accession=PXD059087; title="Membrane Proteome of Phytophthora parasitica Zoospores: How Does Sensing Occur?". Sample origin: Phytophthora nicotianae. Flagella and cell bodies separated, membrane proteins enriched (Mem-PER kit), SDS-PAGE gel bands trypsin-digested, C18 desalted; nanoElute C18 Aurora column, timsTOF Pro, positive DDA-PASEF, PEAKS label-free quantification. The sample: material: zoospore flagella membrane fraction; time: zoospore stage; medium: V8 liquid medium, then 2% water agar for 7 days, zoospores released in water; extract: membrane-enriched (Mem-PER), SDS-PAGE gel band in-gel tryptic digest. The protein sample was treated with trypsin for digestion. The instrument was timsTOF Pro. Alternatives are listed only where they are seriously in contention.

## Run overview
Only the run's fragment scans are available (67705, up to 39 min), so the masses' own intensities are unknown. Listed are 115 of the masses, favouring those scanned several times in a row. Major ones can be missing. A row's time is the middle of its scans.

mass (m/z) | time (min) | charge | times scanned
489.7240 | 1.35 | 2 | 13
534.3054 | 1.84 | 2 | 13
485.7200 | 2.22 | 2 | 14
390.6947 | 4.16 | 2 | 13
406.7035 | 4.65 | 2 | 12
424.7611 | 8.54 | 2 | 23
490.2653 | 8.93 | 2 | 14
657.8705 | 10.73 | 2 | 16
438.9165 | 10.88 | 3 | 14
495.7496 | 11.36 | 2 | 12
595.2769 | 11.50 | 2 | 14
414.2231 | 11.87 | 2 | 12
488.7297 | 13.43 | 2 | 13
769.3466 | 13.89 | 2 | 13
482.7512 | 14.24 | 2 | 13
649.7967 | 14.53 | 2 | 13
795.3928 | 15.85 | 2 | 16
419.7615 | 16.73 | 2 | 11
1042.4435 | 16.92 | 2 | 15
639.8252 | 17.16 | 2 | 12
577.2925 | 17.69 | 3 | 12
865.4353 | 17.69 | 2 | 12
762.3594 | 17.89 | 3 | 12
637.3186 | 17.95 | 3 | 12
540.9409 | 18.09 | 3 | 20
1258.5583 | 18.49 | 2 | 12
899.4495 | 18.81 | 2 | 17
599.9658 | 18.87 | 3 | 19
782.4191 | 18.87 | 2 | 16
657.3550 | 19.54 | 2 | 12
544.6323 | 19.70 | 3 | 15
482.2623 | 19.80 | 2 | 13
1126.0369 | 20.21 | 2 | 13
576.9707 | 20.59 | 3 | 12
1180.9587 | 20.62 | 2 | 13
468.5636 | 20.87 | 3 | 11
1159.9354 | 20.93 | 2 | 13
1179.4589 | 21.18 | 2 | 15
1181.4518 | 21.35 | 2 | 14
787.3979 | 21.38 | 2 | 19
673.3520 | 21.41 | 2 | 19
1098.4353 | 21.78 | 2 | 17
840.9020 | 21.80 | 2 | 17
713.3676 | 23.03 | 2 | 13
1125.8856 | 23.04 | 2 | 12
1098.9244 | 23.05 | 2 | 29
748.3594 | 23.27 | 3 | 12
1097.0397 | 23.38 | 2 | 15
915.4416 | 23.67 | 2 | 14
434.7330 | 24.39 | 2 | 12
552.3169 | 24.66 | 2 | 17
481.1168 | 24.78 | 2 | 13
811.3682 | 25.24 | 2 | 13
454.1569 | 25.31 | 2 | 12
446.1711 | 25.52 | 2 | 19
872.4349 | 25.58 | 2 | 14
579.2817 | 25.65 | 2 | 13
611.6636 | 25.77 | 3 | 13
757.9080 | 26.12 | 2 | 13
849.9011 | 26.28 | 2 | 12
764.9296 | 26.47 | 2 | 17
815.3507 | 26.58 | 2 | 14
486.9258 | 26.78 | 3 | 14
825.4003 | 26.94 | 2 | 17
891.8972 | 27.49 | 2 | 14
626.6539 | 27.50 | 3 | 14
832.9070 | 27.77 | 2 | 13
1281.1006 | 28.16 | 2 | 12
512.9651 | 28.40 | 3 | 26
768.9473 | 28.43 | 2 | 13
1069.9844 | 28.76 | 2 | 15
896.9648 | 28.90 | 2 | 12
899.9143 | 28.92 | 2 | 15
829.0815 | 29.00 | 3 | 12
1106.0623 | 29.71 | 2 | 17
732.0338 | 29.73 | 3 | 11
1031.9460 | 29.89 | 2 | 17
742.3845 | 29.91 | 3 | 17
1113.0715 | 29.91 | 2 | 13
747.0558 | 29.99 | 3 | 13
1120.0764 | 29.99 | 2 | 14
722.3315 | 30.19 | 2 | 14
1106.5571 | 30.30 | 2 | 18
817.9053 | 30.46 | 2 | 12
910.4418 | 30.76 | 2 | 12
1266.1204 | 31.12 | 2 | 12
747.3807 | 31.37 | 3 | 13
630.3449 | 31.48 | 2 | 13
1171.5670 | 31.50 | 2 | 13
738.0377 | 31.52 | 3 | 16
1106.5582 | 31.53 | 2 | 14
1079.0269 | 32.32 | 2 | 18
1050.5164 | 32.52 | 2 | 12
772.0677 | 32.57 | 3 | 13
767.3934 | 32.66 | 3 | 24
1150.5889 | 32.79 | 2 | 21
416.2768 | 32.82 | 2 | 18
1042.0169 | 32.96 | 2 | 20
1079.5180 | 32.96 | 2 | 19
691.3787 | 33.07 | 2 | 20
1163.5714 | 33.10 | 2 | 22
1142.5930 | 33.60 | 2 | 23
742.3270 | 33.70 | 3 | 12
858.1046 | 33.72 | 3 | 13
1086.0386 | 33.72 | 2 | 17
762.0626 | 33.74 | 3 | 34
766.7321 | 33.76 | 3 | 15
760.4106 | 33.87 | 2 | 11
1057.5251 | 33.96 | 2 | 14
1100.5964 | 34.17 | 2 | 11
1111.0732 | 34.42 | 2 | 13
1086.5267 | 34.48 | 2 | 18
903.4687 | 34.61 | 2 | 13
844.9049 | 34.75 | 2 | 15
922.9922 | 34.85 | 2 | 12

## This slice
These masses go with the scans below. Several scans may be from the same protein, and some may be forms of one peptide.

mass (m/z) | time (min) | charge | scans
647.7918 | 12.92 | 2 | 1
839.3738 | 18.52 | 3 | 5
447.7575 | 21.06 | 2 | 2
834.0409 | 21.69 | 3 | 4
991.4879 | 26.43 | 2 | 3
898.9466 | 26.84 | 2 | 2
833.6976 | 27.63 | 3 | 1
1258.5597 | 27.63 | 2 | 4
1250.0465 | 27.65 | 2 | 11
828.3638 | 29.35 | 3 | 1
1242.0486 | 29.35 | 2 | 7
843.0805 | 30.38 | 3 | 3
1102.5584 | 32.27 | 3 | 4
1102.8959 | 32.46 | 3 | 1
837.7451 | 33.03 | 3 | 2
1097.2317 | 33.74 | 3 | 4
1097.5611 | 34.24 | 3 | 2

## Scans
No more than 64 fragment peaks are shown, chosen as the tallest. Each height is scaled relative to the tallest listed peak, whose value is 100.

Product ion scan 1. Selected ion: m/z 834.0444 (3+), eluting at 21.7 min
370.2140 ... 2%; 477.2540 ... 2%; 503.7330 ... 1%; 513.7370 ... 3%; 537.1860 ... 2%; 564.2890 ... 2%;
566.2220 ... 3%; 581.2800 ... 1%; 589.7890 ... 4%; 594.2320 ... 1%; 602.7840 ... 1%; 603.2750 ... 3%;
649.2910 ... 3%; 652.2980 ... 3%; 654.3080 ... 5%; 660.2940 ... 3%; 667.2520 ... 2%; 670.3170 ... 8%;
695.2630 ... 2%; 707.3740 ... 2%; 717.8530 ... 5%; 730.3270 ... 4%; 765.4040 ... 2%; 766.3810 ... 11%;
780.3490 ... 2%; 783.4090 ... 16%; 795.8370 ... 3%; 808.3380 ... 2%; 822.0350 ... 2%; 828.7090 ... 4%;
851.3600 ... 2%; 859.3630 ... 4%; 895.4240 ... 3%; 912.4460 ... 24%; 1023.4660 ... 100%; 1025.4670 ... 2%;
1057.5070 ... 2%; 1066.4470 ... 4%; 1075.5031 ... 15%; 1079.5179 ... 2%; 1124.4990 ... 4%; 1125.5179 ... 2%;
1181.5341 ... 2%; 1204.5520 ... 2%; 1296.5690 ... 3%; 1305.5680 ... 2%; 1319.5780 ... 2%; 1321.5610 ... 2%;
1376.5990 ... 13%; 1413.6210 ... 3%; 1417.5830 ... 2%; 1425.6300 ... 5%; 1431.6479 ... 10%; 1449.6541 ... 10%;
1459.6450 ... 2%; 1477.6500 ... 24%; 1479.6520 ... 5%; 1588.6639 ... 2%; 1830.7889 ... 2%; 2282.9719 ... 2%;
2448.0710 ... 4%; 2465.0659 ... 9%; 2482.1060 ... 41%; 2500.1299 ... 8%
Candidate: QLQDGQIEYEDGTPC(cam)TTSQMAK
Match probability: 0.99
Ion assignments:
- 1023.4660: y9
- 1477.6500: b13
- 912.4460: b8
- 783.4090: b7
- 1075.5031: b9
- 1376.5990: b12
- 766.3810: y7
- 1449.6541: a13
- 670.3170: b6
- 1124.4990: y10
- 859.3630: y15 2+
- 1296.5690: y12
- 895.4240: b8-NH3
- 652.2980: b6-H2O
- 1181.5341: y11
- 2282.9719: b20
- 1459.6450: b13-H2O
- 1204.5520: b10
- 1057.5070: b9-H2O
- 564.2890: y5
- 1830.7889: y16
- 765.4040: b7-H2O
- 537.1860: internal EYED
- 370.2140: b3
- 477.2540: y4
- 1588.6639: y14
- 1319.5780: b11

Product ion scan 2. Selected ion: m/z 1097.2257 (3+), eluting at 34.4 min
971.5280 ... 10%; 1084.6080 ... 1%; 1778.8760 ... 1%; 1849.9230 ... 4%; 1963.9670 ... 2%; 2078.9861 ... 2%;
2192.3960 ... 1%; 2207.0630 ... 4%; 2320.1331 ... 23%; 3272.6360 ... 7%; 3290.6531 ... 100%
Candidate: LSDPLPRPYPNDEAAAAANNGAIPPDLSLMAK
Match probability: 0.60
Ion assignments:
- 971.5280: y9
- 1849.9230: b18
- 1963.9670: b19
- 1778.8760: b17
- 1084.6080: y10

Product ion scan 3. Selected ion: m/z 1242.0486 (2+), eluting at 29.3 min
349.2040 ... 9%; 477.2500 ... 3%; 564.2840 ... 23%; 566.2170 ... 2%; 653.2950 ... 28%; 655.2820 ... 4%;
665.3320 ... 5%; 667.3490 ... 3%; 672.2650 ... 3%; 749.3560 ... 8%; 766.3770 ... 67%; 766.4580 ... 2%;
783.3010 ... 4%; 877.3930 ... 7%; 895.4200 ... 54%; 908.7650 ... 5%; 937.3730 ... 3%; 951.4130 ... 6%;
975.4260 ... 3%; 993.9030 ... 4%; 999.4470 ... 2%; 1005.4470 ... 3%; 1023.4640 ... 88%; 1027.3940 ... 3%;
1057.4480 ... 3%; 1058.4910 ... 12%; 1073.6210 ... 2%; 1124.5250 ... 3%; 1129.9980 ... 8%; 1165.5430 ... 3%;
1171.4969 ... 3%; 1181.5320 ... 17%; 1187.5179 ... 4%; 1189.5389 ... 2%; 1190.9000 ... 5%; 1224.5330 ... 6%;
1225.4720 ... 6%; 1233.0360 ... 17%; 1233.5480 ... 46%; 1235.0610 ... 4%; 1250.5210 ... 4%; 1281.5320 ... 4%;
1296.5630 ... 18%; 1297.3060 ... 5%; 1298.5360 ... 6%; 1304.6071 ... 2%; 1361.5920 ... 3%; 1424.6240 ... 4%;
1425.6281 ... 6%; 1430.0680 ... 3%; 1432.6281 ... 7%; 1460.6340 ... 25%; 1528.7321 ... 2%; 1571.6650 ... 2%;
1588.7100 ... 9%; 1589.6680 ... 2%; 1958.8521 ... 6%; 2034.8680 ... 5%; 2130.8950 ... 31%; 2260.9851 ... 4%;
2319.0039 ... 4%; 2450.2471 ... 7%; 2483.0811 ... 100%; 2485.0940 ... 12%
Relative to scan 1, the neutral mass is about 17.03 Da lighter. Shared peaks include that scan's y4, y5, y9, y11 and y12. Moved by the same mass: that scan's b6 to 653.2950, b7 to 766.3770, b8 to 895.4200, b9 to 1058.4910, b10 to 1187.5179.
Candidate: (pyro)-QLQDGQIEYEDGTPC(cam)TTSQMAK
Match probability: 0.95
Ion assignments:
- 2483.0811: p
- 1023.4640: y9
- 766.3770: b7
- 895.4200: b8
- 1233.5480: p-NH3 2+
- 2130.8950: y19
- 653.2950: b6
- 1460.6340: b13
- 564.2840: y5
- 1296.5630: y12
- 1181.5320: y11
- 1233.0360: p-H2O 2+
- 1058.4910: b9
- 749.3560: b7-NH3
- 1129.9980: y20 2+
- 1432.6281: a13
- 1958.8521: y17
- 1425.6281: y13
- 665.3320: y6
- 2319.0039: b21-H2O
- 1187.5179: b10
- 477.2500: y4
- 1124.5250: y10
- 1005.4470: y9-H2O
- 1057.4480: y19-NH3 2+
- 999.4470: y18-H2O 2+
- 1571.6650: y14-NH3

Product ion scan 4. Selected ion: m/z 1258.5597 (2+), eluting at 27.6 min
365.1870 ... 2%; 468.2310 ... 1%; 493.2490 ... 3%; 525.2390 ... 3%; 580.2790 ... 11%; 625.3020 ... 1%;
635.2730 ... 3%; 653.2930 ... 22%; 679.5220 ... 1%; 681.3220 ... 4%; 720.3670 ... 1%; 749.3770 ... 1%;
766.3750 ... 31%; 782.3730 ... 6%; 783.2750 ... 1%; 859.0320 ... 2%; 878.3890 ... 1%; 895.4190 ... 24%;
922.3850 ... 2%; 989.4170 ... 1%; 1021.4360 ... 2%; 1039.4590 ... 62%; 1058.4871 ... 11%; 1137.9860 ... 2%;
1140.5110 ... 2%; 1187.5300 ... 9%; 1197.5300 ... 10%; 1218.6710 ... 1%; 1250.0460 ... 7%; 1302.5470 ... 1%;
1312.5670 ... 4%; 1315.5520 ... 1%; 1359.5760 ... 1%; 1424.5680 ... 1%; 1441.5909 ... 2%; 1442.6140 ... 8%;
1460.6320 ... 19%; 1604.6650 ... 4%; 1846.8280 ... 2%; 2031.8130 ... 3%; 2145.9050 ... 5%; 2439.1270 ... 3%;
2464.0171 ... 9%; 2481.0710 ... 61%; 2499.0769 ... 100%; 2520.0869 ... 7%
Compared with scan 1, this peptide measures about 15.99 Da heavier. Shifted by that mass: scan 1's y4 to 493.2490, y5 to 580.2790, y7 to 782.3730, y9 to 1039.4590, y10 to 1140.5110.
Candidate: QLQDGQIEYEDGTPC(cam)TTSQM(ox)AK
Match probability: 0.99
Ion assignments:
- 1039.4590: y9
- 766.3750: b7-NH3
- 895.4190: b8-NH3
- 653.2930: b6-NH3
- 1460.6320: b13-NH3
- 580.2790: y5
- 1058.4871: b9-NH3
- 1197.5300: y11
- 1187.5300: b10-NH3
- 1250.0460: p-NH3 2+
- 782.3730: y7
- 1604.6650: y14
- 681.3220: y6
- 1312.5670: y12
- 525.2390: b5-NH3
- 493.2490: y4
- 1137.9860: y20 2+
- 1441.5909: y13
- 1140.5110: y10
- 365.1870: y3
- 1021.4360: y9-H2O
- 1424.5680: y13-NH3
- 1302.5470: b11-NH3
- 1359.5760: b12-NH3

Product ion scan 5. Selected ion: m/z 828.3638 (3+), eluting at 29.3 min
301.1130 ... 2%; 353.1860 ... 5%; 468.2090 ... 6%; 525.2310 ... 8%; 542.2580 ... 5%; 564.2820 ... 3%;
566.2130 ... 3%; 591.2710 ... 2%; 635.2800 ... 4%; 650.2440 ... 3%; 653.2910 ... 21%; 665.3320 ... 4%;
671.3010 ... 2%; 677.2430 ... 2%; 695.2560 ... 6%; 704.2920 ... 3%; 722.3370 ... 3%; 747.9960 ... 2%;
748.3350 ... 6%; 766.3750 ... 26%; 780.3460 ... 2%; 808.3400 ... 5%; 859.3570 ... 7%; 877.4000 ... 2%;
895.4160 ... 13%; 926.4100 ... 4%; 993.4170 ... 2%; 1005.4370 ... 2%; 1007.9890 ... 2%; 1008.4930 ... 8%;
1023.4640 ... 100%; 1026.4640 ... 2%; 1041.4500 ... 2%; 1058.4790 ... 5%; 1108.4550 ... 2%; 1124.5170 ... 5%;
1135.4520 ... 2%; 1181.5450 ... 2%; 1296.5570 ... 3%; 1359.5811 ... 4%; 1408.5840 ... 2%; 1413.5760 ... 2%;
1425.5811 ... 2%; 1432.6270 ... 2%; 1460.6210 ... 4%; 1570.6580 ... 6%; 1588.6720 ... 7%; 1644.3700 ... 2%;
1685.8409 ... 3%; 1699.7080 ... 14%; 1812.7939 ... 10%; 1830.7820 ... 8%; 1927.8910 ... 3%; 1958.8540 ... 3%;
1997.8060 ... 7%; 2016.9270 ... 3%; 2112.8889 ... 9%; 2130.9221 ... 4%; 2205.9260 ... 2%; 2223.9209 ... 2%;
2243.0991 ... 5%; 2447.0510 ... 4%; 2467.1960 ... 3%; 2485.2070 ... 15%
The same neutral mass as scan 3, at another charge and at about the same time. Recurring here: scan 3's y5, y6, y9, y10, y11, y12, y17 and y19.
Candidate: (pyro)-QLQDGQIEYEDGTPC(cam)TTSQMAK
Match probability: 0.99
Ion assignments:
- 1023.4640: y9
- 766.3750: b7
- 653.2910: b6
- 1699.7080: b15-H2O
- 895.4160: b8
- 1812.7939: y16-H2O
- 2112.8889: y19-H2O
- 1830.7820: y16
- 525.2310: b5
- 1588.6720: y14
- 859.3570: y15 2+
- 468.2090: b4
- 1570.6580: y14-H2O
- 1124.5170: y10
- 1058.4790: b9
- 353.1860: b3
- 2130.9221: y19
- 1359.5811: b12
- 926.4100: y8
- 665.3320: y6
- 1460.6210: b13
- 635.2800: b6-H2O
- 1958.8540: y17
- 1296.5570: y12
- 704.2920: y13-H2O 2+
- 564.2820: y5
- 877.4000: b8-H2O
- 1181.5450: y11
- 1005.4370: y9-H2O
- 591.2710: y11 2+
- 1408.5840: y13-NH3
- 1432.6270: a13
- 301.1130: internal QDG
- 1041.4500: b9-NH3

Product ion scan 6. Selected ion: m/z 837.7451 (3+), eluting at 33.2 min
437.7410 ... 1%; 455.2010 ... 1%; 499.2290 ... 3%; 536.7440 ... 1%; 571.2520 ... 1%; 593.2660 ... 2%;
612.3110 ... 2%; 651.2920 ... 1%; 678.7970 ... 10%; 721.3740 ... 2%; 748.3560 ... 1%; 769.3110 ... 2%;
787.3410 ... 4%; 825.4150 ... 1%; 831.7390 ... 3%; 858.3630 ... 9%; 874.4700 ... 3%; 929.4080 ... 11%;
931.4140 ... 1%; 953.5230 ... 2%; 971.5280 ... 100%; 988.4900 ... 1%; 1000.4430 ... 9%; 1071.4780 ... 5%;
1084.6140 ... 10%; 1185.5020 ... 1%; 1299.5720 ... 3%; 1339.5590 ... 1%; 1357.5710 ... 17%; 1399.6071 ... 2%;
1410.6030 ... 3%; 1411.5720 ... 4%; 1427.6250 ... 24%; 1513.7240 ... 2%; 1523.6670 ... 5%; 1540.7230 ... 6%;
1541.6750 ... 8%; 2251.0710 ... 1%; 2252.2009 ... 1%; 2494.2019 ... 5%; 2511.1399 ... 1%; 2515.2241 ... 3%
Candidate: PYPNDEAAAAANNGAIPPDLSLMAK
Match probability: 0.90
Ion assignments:
- 971.5280: y9
- 1427.6250: b15
- 929.4080: b9
- 1084.6140: y10
- 858.3630: b8
- 1000.4430: b10
- 1540.7230: b16
- 1523.6670: b16-NH3
- 1071.4780: b11
- 787.3410: b7
- 874.4700: y8
- 1410.6030: b15-NH3
- 831.7390: p-H2O 3+
- 1299.5720: b13
- 769.3110: b7-H2O
- 953.5230: y9-H2O
- 1339.5590: b14-NH3
- 1185.5020: b12
- 2251.0710: y23
- 437.7410: y8 2+
- 455.2010: b4-NH3

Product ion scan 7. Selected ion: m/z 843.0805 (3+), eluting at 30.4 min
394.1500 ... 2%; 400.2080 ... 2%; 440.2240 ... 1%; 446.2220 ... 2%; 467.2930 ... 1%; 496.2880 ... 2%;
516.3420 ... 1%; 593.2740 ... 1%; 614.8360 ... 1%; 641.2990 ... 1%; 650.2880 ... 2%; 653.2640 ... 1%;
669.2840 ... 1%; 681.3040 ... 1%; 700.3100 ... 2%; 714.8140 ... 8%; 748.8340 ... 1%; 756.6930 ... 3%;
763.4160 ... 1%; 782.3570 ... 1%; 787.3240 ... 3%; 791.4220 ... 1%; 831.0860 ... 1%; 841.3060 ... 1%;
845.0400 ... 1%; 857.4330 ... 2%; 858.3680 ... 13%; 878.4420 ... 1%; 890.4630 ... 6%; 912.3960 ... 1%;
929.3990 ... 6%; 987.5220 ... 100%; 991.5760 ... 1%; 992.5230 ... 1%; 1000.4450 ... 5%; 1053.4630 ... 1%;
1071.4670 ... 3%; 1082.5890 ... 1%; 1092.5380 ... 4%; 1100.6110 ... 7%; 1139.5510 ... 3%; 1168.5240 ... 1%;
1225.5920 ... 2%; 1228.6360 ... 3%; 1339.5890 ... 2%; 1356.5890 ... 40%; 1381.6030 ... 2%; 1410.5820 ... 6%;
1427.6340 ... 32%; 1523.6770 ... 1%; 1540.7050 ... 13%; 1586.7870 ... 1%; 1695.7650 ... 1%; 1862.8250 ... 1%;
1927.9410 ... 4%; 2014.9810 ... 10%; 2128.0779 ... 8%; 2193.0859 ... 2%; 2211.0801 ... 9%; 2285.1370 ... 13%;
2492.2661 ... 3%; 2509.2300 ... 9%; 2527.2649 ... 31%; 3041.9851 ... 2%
Relative to scan 6, this peptide measures about 16.01 Da heavier. Shared peaks include scan 6's b7, b8, b9, b10, b11, b15 and b16. Shifted by that mass: scan 6's y8 to 890.4630, y9 to 987.5220, y10 to 1100.6110.
Candidate: PYPNDEAAAAANNGAIPPDLSLM(ox)AK
Match probability: 0.85
Competing matches: PYPNDEAAAAANNGAIPP(ox)DLSLMAK (prob. 0.05)
The fragments leave the site open.
Ion assignments, assuming the first:
- 987.5220: y9
- 1356.5890: b14
- 1427.6340: b15
- 858.3680: b8
- 1540.7050: b16
- 1100.6110: y10
- 929.3990: b9
- 1410.5820: b15-NH3
- 890.4630: y8
- 1000.4450: b10
- 1071.4670: b11
- 787.3240: b7
- 1523.6770: b16-NH3
- 614.8360: y12 2+
- 1082.5890: y10-H2O
- 1053.4630: b11-H2O

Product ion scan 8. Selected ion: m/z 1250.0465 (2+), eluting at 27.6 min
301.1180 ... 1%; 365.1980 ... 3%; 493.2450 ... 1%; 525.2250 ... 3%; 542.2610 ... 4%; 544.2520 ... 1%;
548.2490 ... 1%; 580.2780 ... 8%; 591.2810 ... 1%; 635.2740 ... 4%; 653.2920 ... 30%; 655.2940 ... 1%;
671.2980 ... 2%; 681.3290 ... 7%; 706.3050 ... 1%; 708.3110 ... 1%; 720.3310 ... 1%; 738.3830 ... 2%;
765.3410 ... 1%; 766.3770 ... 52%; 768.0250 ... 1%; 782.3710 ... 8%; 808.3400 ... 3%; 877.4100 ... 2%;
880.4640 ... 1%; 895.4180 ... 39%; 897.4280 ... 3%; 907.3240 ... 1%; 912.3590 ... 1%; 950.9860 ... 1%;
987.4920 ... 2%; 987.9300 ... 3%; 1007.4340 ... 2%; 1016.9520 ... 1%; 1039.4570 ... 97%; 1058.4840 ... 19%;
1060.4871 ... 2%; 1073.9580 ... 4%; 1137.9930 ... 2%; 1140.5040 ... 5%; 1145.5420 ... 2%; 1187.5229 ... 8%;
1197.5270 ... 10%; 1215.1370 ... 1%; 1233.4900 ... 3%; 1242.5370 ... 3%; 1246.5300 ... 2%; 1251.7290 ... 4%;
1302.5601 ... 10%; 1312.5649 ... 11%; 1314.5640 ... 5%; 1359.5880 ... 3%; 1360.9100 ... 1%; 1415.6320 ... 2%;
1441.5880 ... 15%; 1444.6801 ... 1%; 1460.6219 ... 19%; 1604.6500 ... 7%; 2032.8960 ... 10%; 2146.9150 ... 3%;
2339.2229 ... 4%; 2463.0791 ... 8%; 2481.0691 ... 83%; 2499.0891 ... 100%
Relative to scan 3, this peptide measures about 16.00 Da heavier. Shared peaks include scan 3's b6, b7, b8, b9, b10 and b13. Moved by the same mass: scan 3's y4 to 493.2450, y5 to 580.2780, y6 to 681.3290, y9 to 1039.4570, y10 to 1140.5040.
Candidate: (pyro)-QLQDGQIEYEDGTPC(cam)TTSQM(ox)AK
Match probability: 0.99
Ion assignments:
- 2499.0891: p
- 1039.4570: y9
- 766.3770: b7
- 895.4180: b8
- 653.2920: b6
- 1058.4840: b9
- 1460.6219: b13
- 1441.5880: y13
- 1312.5649: y12
- 1302.5601: b11
- 1197.5270: y11
- 1187.5229: b10
- 580.2780: y5
- 782.3710: y7
- 1604.6500: y14
- 681.3290: y6
- 1140.5040: y10
- 1073.9580: y19 2+
- 635.2740: b6-H2O
- 525.2250: b5
- 987.9300: y17 2+
- 2146.9150: y19
- 1359.5880: b12
- 738.3830: a7
- 1137.9930: y20 2+
- 877.4100: b8-H2O
- 1007.4340: y18-H2O 2+
- 493.2450: y4
- 301.1180: internal QDG
- 765.3410: y7-NH3

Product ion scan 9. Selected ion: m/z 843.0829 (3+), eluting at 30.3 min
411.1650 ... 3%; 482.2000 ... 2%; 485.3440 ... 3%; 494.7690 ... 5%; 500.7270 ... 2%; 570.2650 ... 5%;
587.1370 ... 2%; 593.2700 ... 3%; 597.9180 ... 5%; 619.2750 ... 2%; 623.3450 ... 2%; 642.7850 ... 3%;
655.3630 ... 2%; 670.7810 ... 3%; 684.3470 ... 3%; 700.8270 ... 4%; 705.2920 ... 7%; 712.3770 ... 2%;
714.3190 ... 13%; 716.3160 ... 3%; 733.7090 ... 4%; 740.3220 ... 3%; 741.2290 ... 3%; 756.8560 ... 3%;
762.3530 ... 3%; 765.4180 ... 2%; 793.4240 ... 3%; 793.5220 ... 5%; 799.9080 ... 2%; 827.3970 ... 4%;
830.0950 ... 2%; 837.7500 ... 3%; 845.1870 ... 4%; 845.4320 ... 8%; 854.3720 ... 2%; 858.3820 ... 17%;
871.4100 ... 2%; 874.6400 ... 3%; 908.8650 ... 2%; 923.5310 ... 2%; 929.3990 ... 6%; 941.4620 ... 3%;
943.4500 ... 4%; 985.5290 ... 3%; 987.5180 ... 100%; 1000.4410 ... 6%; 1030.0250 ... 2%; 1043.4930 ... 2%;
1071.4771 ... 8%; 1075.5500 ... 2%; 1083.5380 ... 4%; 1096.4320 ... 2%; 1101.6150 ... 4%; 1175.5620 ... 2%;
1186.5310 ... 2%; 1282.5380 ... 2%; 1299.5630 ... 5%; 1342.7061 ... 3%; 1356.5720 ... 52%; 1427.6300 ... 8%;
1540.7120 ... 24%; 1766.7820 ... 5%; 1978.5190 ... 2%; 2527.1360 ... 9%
The same precursor as scan 7 and at about the same time. The peaks in common include scan 7's b9, b10, b11, b14, b15, b16 and y9.
Candidate: PYPNDEAAAAANNGAIPPDLSLM(ox)AK
Match probability: 0.85
Ion assignments:
- 987.5180: y9
- 1356.5720: b14
- 1540.7120: b16
- 1427.6300: b15
- 1071.4771: b11
- 1000.4410: b10
- 929.3990: b9
- 1299.5630: b13
- 793.4240: y7
- 1342.7061: y13
- 799.9080: y16 2+
- 623.3450: internal PPDLSL
- 1282.5380: b13-NH3

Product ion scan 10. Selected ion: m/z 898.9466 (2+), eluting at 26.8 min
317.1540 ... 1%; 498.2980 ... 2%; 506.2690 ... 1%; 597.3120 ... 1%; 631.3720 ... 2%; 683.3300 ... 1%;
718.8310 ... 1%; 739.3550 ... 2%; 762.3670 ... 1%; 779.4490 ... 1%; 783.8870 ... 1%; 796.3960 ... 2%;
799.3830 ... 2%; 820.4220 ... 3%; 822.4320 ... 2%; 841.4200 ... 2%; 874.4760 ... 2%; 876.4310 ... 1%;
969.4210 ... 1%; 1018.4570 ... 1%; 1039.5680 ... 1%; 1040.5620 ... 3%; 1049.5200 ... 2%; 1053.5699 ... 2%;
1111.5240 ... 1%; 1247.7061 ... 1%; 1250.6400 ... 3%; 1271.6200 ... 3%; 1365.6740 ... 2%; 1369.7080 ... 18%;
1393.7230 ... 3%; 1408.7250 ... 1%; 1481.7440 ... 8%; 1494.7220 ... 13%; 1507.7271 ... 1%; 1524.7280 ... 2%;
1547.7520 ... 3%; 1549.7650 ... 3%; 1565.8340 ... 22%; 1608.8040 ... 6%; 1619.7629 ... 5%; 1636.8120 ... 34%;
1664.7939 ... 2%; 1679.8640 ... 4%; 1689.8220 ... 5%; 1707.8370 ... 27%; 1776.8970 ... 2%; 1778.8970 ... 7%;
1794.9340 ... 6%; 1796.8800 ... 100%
Candidate: LSDPLPRPYPNDEAAAA
Match probability: 0.99
Ion assignments:
- 1796.8800: p
- 1636.8120: b15
- 1707.8370: b16
- 1494.7220: b13
- 1481.7440: y14
- 1608.8040: a15
- 1689.8220: b16-H2O
- 1619.7629: b15-NH3
- 1271.6200: y12
- 1250.6400: b11
- 1547.7520: b14-H2O
- 739.3550: b13-NH3 2+
- 1365.6740: b12
- 1039.5680: b9
- 779.4490: b7
- 1018.4570: y10
- 683.3300: b12 2+

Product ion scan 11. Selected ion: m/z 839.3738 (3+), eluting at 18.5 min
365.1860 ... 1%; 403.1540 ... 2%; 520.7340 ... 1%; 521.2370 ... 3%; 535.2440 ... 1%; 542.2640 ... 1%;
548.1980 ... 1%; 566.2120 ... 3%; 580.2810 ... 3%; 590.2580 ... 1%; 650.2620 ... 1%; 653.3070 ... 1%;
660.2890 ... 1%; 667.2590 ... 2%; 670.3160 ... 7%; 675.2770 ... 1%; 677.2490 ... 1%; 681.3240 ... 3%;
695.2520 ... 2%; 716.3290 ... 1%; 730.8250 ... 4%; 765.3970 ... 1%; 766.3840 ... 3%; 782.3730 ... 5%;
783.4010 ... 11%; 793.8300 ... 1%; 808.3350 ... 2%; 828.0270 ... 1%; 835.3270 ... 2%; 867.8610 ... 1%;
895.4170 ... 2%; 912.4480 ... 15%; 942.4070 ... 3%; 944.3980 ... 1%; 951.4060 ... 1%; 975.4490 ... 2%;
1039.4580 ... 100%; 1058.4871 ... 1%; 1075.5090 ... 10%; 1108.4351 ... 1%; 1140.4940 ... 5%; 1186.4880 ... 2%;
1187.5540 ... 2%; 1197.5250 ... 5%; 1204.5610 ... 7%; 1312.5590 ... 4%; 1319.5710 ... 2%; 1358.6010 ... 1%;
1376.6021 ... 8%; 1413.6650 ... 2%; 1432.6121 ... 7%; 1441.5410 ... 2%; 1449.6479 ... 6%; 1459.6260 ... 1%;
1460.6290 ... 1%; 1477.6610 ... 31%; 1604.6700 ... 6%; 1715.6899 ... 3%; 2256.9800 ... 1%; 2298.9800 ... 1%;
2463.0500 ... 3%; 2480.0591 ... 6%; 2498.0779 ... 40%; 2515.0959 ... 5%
Same neutral mass as scan 4, at another charge, but 9 min earlier. Recurring here: scan 4's y5, y6, y7, y9, y10, y11, y12 and y14.
Candidate: QLQDGQIEYEDGTPC(cam)TTSQM(ox)AK
Match probability: 0.99
Ion assignments:
- 1039.4580: y9
- 1477.6610: b13
- 912.4480: b8
- 783.4010: b7
- 1075.5090: b9
- 1376.6021: b12
- 1204.5610: b10
- 670.3160: b6
- 1604.6700: y14
- 1449.6479: a13
- 1197.5250: y11
- 1140.4940: y10
- 782.3730: y7
- 1312.5590: y12
- 681.3240: y6
- 580.2810: y5
- 766.3840: b7-NH3
- 1715.6899: y15-H2O
- 942.4070: y8
- 1319.5710: b11
- 895.4170: b8-NH3
- 1460.6290: b13-NH3
- 675.2770: internal PC(cam)TTSQ
- 535.2440: internal IEYE
- 2256.9800: y20-H2O
- 365.1860: y3
- 2298.9800: b20
- 1358.6010: b12-H2O
- 590.2580: y11-H2O 2+
- 1459.6260: b13-H2O
- 793.8300: y14-H2O 2+
- 1058.4871: b9-NH3
- 765.3970: b7-H2O
- 542.2640: b5

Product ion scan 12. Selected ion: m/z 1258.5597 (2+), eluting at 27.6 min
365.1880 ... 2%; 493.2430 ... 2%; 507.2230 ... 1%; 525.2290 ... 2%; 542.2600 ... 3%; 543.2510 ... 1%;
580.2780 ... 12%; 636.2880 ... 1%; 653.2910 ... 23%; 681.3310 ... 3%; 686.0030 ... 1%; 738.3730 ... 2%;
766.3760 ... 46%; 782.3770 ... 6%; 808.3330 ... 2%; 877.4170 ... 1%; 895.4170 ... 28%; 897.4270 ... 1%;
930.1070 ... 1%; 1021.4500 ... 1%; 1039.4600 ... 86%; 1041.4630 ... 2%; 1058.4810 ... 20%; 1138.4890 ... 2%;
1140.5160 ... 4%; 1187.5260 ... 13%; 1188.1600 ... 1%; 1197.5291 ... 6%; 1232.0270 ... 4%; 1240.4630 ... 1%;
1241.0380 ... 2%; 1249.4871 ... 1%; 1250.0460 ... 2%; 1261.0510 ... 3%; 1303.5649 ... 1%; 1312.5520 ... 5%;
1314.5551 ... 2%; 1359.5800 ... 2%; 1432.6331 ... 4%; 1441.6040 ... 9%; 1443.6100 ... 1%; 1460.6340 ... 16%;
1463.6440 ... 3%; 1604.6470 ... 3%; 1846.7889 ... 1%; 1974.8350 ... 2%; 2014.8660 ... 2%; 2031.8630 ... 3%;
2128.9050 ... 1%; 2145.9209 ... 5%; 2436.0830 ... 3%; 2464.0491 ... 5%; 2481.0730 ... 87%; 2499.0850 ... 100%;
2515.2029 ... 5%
The same precursor as scan 4 and at about the same time. Shared peaks include scan 4's y6, y7, y9, y10, y11, y12, y13 and y14.
Candidate: QLQDGQIEYEDGTPC(cam)TTSQM(ox)AK
Match probability: 0.99
Ion assignments:
- 1039.4600: y9
- 766.3760: b7-NH3
- 895.4170: b8-NH3
- 653.2910: b6-NH3
- 1058.4810: b9-NH3
- 1460.6340: b13-NH3
- 1187.5260: b10-NH3
- 580.2780: y5
- 1441.6040: y13
- 782.3770: y7
- 1197.5291: y11
- 1312.5520: y12
- 1140.5160: y10
- 681.3310: y6
- 1604.6470: y14
- 542.2600: b5
- 2031.8630: y18
- 525.2290: b5-NH3
- 493.2430: y4
- 365.1880: y3
- 2014.8660: y18-NH3
- 1359.5800: b12-NH3
- 1250.0460: p-NH3 2+
- 1974.8350: y17
- 1021.4500: y9-H2O
- 1846.7889: y16
- 2128.9050: y19-H2O

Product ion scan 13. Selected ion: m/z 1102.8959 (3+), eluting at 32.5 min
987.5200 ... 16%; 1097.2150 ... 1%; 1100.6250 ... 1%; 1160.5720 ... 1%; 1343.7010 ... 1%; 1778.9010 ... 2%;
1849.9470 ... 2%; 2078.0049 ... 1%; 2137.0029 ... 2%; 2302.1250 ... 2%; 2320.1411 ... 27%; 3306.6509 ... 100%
Candidate: LSDPLPRPYPNDEAAAAANN(deam)GAIPPDLSLM(ox)AK
Match probability: 0.45
Ion assignments:
- 3306.6509: p
- 2320.1411: b23
- 987.5200: y9
- 2302.1250: b23-H2O
- 1778.9010: b17
- 1160.5720: b23 2+
- 1343.7010: y13
- 1100.6250: y10
- 1097.2150: p-NH3 3+

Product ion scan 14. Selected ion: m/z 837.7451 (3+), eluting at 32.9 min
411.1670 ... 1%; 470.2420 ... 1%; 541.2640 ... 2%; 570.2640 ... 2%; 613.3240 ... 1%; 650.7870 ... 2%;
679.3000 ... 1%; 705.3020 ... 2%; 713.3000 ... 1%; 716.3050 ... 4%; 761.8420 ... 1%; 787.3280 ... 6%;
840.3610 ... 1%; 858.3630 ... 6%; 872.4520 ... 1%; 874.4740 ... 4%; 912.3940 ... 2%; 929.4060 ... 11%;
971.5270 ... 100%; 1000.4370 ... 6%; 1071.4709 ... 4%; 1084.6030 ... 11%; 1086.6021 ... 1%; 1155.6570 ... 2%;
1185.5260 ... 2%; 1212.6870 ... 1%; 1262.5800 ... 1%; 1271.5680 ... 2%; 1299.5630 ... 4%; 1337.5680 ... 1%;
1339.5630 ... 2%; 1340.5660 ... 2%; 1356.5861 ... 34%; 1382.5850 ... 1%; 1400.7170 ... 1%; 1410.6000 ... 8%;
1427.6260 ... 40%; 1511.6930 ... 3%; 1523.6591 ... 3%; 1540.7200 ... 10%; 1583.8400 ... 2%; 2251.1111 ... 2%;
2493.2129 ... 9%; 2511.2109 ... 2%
Same precursor as scan 6 and at about the same time. Recurring here: that scan's b12, b13, b15, b16, y8, y9, y10 and y23.
Candidate: PYPNDEAAAAANNGAIPPDLSLMAK
Match probability: 0.99
Ion assignments:
- 971.5270: y9
- 1427.6260: b15
- 1356.5861: b14
- 1084.6030: y10
- 929.4060: b9
- 1540.7200: b16
- 1410.6000: b15-NH3
- 1000.4370: b10
- 787.3280: b7
- 858.3630: b8
- 1071.4709: b11
- 1299.5630: b13
- 874.4740: y8
- 1523.6591: b16-NH3
- 2251.1111: y23
- 1340.5660: b14-NH3 M+1
- 1185.5260: b12
- 1339.5630: b14-NH3
- 1155.6570: y11
- 1271.5680: a13
- 840.3610: b8-H2O
- 1212.6870: y12

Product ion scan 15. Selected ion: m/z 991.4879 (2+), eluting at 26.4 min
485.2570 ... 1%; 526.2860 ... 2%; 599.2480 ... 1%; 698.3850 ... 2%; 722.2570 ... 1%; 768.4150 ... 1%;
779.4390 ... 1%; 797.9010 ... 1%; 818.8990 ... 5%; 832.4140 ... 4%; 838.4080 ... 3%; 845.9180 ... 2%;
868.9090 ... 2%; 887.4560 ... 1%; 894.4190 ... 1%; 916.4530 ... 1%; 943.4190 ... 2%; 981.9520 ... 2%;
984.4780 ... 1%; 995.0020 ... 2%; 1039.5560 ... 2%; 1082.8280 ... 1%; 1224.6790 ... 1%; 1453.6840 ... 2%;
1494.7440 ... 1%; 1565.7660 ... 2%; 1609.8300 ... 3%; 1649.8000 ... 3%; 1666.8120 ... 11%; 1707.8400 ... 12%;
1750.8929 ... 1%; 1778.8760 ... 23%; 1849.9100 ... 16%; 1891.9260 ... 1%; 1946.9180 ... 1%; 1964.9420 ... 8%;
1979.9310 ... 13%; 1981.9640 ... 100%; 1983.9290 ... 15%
Against scan 10, this peptide measures about 185.08 Da heavier. Shared peaks include that scan's b7, b9, b13 and b16. Shifted by that mass: scan 10's y14 to 1666.8120 (y16 here).
Candidate: LSDPLPRPYPNDEAAAAAN
Match probability: 0.99
Ion assignments:
- 1981.9640: p
- 1778.8760: b17
- 1849.9100: b18
- 1707.8400: b16
- 1666.8120: y16
- 818.8990: b15 2+
- 1649.8000: y16-NH3
- 1565.7660: b14
- 1039.5560: b9
- 845.9180: b16-NH3 2+
- 526.2860: b5
- 943.4190: y10
- 1494.7440: b13
- 916.4530: b18-H2O 2+
- 779.4390: b7

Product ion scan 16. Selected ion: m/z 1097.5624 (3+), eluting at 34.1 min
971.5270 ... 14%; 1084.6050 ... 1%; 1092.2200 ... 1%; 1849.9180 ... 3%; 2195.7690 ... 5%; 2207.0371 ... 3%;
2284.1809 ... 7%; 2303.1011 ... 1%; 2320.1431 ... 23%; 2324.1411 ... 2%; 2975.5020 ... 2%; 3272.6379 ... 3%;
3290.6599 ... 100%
Candidate: LSDPLPRPYPNDEAAAAANN(deam)GAIPPDLSLMAK
Match probability: 0.45
Competing matches: LSDPLPRPYPNDEAAAAAN(deam)NGAIPPDLSLMAK (prob. 0.10)
The fragments leave the site open.
Ion assignments, assuming the first:
- 3290.6599: p
- 2320.1431: b23
- 971.5270: y9
- 2207.0371: b22
- 1849.9180: b18
- 2975.5020: y29
- 2303.1011: b23-NH3
- 1084.6050: y10

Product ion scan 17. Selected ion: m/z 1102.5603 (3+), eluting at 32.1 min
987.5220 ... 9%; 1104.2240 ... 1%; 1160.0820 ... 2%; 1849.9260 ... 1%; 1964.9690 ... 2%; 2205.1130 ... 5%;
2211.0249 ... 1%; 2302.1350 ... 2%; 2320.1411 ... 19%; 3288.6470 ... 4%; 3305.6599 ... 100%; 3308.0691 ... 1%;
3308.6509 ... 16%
Candidate: LSDPLPRPYPNDEAAAAANNGAIPPDLSLM(ox)AK
Match probability: 0.60
Ion assignments:
- 3305.6599: p
- 987.5220: y9
- 1160.0820: b23 2+
- 2302.1350: b23-NH3
- 1849.9260: b18

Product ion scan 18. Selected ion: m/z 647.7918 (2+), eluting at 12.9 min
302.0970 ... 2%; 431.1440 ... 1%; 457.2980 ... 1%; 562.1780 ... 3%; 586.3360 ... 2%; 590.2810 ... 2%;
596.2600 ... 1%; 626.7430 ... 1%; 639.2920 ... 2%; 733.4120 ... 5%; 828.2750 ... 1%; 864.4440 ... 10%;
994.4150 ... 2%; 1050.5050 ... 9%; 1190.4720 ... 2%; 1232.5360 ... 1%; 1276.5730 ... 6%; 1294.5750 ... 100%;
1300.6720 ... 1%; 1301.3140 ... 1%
Candidate: DEGEMFERPGK
Match probability: 0.99
Ion assignments:
- 1294.5750: p
- 864.4440: y7
- 1050.5050: y9
- 733.4120: y6
- 562.1780: b5
- 586.3360: y5
- 302.0970: b3
- 639.2920: p-NH3 2+
- 994.4150: b8
- 590.2810: y10 2+
- 431.1440: b4
- 457.2980: y4

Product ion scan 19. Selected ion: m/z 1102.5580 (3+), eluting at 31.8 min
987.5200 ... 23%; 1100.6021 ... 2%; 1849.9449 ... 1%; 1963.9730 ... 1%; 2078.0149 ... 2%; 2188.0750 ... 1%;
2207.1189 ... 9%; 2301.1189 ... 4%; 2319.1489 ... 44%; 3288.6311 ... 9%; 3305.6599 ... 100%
Relative to scan 9, this peptide measures about 778.43 Da heavier. The peaks in common include scan 9's y9. Shifted by that mass: that scan's b13 to 2078.0149 (b20 here), b16 to 2319.1489 (b23 here).
Candidate: LSDPLPRPYPNDEAAAAANNGAIPPDLSLM(ox)AK
Match probability: 0.60
Ion assignments:
- 3305.6599: p
- 2319.1489: b23
- 987.5200: y9
- 2301.1189: b23-H2O
- 2078.0149: b20
- 1100.6021: y10
- 1849.9449: b18
- 1963.9730: b19
- 2188.0750: b22-H2O

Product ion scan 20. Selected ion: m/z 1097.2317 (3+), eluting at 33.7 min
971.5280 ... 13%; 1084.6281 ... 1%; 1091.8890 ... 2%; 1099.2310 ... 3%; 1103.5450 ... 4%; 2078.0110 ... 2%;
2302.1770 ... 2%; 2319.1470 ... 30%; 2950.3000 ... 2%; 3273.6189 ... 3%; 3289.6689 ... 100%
Relative to scan 6, this peptide measures about 778.46 Da heavier. Shared peaks include that scan's y9 and y10. Moved by the same mass: scan 6's b13 to 2078.0110 (b20 here), b16 to 2319.1470 (b23 here).
Candidate: LSDPLPRPYPNDEAAAAANNGAIPPDLSLMAK
Match probability: 0.60
Ion assignments:
- 3289.6689: p
- 2319.1470: b23
- 971.5280: y9
- 1103.5450: b22 2+
- 2078.0110: b20
- 1084.6281: y10

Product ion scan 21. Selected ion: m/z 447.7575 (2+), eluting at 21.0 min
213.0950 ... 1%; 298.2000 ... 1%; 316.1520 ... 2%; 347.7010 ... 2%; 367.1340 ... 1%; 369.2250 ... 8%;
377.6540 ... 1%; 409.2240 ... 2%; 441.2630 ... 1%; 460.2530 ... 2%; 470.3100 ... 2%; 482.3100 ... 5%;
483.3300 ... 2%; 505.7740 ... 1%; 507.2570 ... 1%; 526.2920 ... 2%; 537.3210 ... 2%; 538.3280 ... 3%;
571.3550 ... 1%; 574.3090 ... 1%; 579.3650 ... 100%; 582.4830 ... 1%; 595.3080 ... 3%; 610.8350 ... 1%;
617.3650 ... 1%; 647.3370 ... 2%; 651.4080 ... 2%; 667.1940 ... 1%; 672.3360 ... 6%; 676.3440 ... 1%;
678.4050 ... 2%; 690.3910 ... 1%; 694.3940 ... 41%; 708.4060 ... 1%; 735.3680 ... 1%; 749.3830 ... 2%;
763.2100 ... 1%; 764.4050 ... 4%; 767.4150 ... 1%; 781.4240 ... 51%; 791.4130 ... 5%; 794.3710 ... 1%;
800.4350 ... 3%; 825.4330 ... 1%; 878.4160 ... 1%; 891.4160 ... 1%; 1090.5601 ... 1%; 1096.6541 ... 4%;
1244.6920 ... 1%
Candidate: LSDPLPRP
Match probability: 0.99
Ion assignments:
- 579.3650: y5
- 781.4240: y7
- 694.3940: y6
- 369.2250: y3
- 482.3100: y4
- 764.4050: y7-NH3
- 316.1520: b3
- 347.7010: y6 2+
- 526.2920: b5

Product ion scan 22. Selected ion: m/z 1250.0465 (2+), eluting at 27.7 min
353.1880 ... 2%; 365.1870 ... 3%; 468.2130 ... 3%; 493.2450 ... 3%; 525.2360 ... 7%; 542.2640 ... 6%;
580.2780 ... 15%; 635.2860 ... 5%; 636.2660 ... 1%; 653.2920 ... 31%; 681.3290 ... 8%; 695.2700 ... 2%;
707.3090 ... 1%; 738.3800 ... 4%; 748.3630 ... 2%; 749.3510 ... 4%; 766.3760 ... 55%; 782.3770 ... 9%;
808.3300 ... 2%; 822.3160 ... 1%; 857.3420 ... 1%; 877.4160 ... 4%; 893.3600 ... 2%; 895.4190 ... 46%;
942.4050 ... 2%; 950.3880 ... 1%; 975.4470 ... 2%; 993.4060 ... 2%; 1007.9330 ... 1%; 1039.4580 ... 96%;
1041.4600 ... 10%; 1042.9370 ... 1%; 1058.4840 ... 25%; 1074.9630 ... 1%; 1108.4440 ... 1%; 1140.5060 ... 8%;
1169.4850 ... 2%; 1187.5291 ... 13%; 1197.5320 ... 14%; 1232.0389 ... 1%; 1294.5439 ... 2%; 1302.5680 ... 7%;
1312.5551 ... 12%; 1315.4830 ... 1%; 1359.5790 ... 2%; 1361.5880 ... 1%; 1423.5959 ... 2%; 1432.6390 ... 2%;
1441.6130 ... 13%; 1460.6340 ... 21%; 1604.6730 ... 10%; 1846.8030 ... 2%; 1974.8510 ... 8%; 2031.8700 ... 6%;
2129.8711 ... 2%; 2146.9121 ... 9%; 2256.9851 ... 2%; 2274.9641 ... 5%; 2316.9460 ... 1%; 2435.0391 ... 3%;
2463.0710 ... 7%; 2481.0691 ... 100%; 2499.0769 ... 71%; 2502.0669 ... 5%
Same precursor as scan 8 and at about the same time. The peaks in common include that scan's y7, y9, y10, y11, y12, y13, y14 and y19.
Candidate: (pyro)-QLQDGQIEYEDGTPC(cam)TTSQM(ox)AK
Match probability: 0.99
Ion assignments:
- 1039.4580: y9
- 2499.0769: p
- 766.3760: b7
- 895.4190: b8
- 653.2920: b6
- 1058.4840: b9
- 1460.6340: b13
- 580.2780: y5
- 1197.5320: y11
- 1187.5291: b10
- 1441.6130: y13
- 1312.5551: y12
- 1604.6730: y14
- 1041.4600: b9-NH3
- 782.3770: y7
- 2146.9121: y19
- 681.3290: y6
- 1974.8510: y17
- 1140.5060: y10
- 1302.5680: b11
- 525.2360: b5
- 2031.8700: y18
- 2274.9641: y20
- 635.2860: b6-H2O
- 877.4160: b8-H2O
- 738.3800: a7
- 749.3510: b7-NH3
- 468.2130: b4
- 493.2450: y4
- 365.1870: y3
- 1846.8030: y16
- 1432.6390: a13
- 1359.5790: b12
- 2256.9851: y20-H2O
- 942.4050: y8
- 353.1880: b3
- 748.3630: b7-H2O
- 1423.5959: y13-H2O
- 1294.5439: y12-H2O
- 2129.8711: y19-NH3
- 636.2660: b6-NH3
- 1007.9330: y18-NH3 2+

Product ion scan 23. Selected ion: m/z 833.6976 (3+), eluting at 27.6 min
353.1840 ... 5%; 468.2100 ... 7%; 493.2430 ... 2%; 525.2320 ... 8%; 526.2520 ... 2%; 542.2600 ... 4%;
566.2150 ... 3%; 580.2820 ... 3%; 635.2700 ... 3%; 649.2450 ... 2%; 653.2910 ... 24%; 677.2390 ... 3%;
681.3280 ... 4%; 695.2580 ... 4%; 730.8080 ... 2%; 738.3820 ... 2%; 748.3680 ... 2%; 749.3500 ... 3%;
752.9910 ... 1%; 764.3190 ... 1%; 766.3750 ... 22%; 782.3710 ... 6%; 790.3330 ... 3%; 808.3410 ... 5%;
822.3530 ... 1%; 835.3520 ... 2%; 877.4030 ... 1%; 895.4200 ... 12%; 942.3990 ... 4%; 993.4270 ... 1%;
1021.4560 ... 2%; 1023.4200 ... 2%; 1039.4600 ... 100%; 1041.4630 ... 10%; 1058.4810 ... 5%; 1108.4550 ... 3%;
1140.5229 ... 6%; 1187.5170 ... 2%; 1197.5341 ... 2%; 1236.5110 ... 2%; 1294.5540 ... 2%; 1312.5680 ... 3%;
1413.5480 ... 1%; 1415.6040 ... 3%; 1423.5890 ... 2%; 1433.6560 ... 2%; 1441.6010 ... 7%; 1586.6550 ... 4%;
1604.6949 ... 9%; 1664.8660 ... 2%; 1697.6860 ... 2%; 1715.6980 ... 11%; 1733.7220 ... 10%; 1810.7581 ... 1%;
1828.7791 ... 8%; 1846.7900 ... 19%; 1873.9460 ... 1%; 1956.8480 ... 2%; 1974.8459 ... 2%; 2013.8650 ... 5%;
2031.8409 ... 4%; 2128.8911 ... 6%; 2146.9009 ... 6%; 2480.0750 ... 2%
Same neutral mass as scan 8, in a different charge state and at about the same time. The peaks in common include that scan's y5, y6, y7, y9, y11, y12, y13 and y19.
Candidate: (pyro)-QLQDGQIEYEDGTPC(cam)TTSQM(ox)AK
Match probability: 0.99
Ion assignments:
- 1039.4600: y9
- 653.2910: b6
- 766.3750: b7
- 1846.7900: y16
- 895.4200: b8
- 1715.6980: y15-H2O
- 1041.4630: b9-NH3
- 1733.7220: y15
- 525.2320: b5
- 1828.7791: y16-H2O
- 468.2100: b4
- 1441.6010: y13
- 782.3710: y7
- 2128.8911: y19-H2O
- 2146.9009: y19
- 1058.4810: b9
- 353.1840: b3
- 2013.8650: y18-H2O
- 1586.6550: y14-H2O
- 681.3280: y6
- 942.3990: y8
- 1312.5680: y12
- 749.3500: b7-NH3
- 580.2820: y5
- 1956.8480: y17-H2O
- 1197.5341: y11
- 1423.5890: y13-H2O
- 1021.4560: y9-H2O
- 1187.5170: b10
- 493.2430: y4
- 748.3680: b7-H2O
- 738.3820: a7
- 1294.5540: y12-H2O
- 1974.8459: y17
- 877.4030: b8-H2O

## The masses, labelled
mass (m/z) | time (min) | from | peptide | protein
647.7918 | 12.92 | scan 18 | DEGEMFERPGK | Cytochrome c1 (A0A0W8CW94)
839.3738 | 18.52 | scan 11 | QLQDGQIEYEDGTPC(cam)TTSQM(ox)AK | Cytochrome c1 (A0A0W8CW94)
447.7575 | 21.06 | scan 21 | LSDPLPRP | Cytochrome c1 (A0A0W8CW94)
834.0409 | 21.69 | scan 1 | QLQDGQIEYEDGTPC(cam)TTSQMAK | Cytochrome c1 (A0A0W8CW94)
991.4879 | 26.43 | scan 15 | LSDPLPRPYPNDEAAAAAN | Cytochrome c1 (A0A0W8CW94)
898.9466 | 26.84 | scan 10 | LSDPLPRPYPNDEAAAA | Cytochrome c1 (A0A0W8CW94)
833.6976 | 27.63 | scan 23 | (pyro)-QLQDGQIEYEDGTPC(cam)TTSQM(ox)AK | Cytochrome c1 (A0A0W8CW94)
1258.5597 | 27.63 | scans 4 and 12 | QLQDGQIEYEDGTPC(cam)TTSQM(ox)AK | Cytochrome c1 (A0A0W8CW94)
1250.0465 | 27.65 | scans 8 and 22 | (pyro)-QLQDGQIEYEDGTPC(cam)TTSQM(ox)AK | Cytochrome c1 (A0A0W8CW94)
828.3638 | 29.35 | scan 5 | (pyro)-QLQDGQIEYEDGTPC(cam)TTSQMAK | Cytochrome c1 (A0A0W8CW94)
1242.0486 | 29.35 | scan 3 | (pyro)-QLQDGQIEYEDGTPC(cam)TTSQMAK | Cytochrome c1 (A0A0W8CW94)
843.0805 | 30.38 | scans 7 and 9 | PYPNDEAAAAANNGAIPPDLSLM(ox)AK | Cytochrome c1 (A0A0W8CW94)
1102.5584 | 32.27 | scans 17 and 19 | LSDPLPRPYPNDEAAAAANNGAIPPDLSLM(ox)AK (uncertain) | Cytochrome c1 (A0A0W8CW94), if the peptide is right
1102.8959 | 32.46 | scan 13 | LSDPLPRPYPNDEAAAAANN(deam)GAIPPDLSLM(ox)AK (only a guess) | Cytochrome c1 (A0A0W8CW94), if the peptide is right
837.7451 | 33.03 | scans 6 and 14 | PYPNDEAAAAANNGAIPPDLSLMAK | Cytochrome c1 (A0A0W8CW94)
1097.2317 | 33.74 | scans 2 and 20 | LSDPLPRPYPNDEAAAAANNGAIPPDLSLMAK (uncertain) | Cytochrome c1 (A0A0W8CW94), if the peptide is right
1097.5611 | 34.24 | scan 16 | LSDPLPRPYPNDEAAAAANN(deam)GAIPPDLSLMAK (only a guess) | Cytochrome c1 (A0A0W8CW94), if the peptide is right

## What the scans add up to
- Scans 1, 3, 4, 5, 6, 7, 8, 9, 10, 11, 12, 14, 15, 18, 21, 22 and 23: 6 peptides of Cytochrome c1 (AM587_10009228, A0A0W8CW94). These scans cover residues 134-176 and 221-242 of its 297 residues. Scans 2, 13, 16, 17, 19 and 20 may belong here too.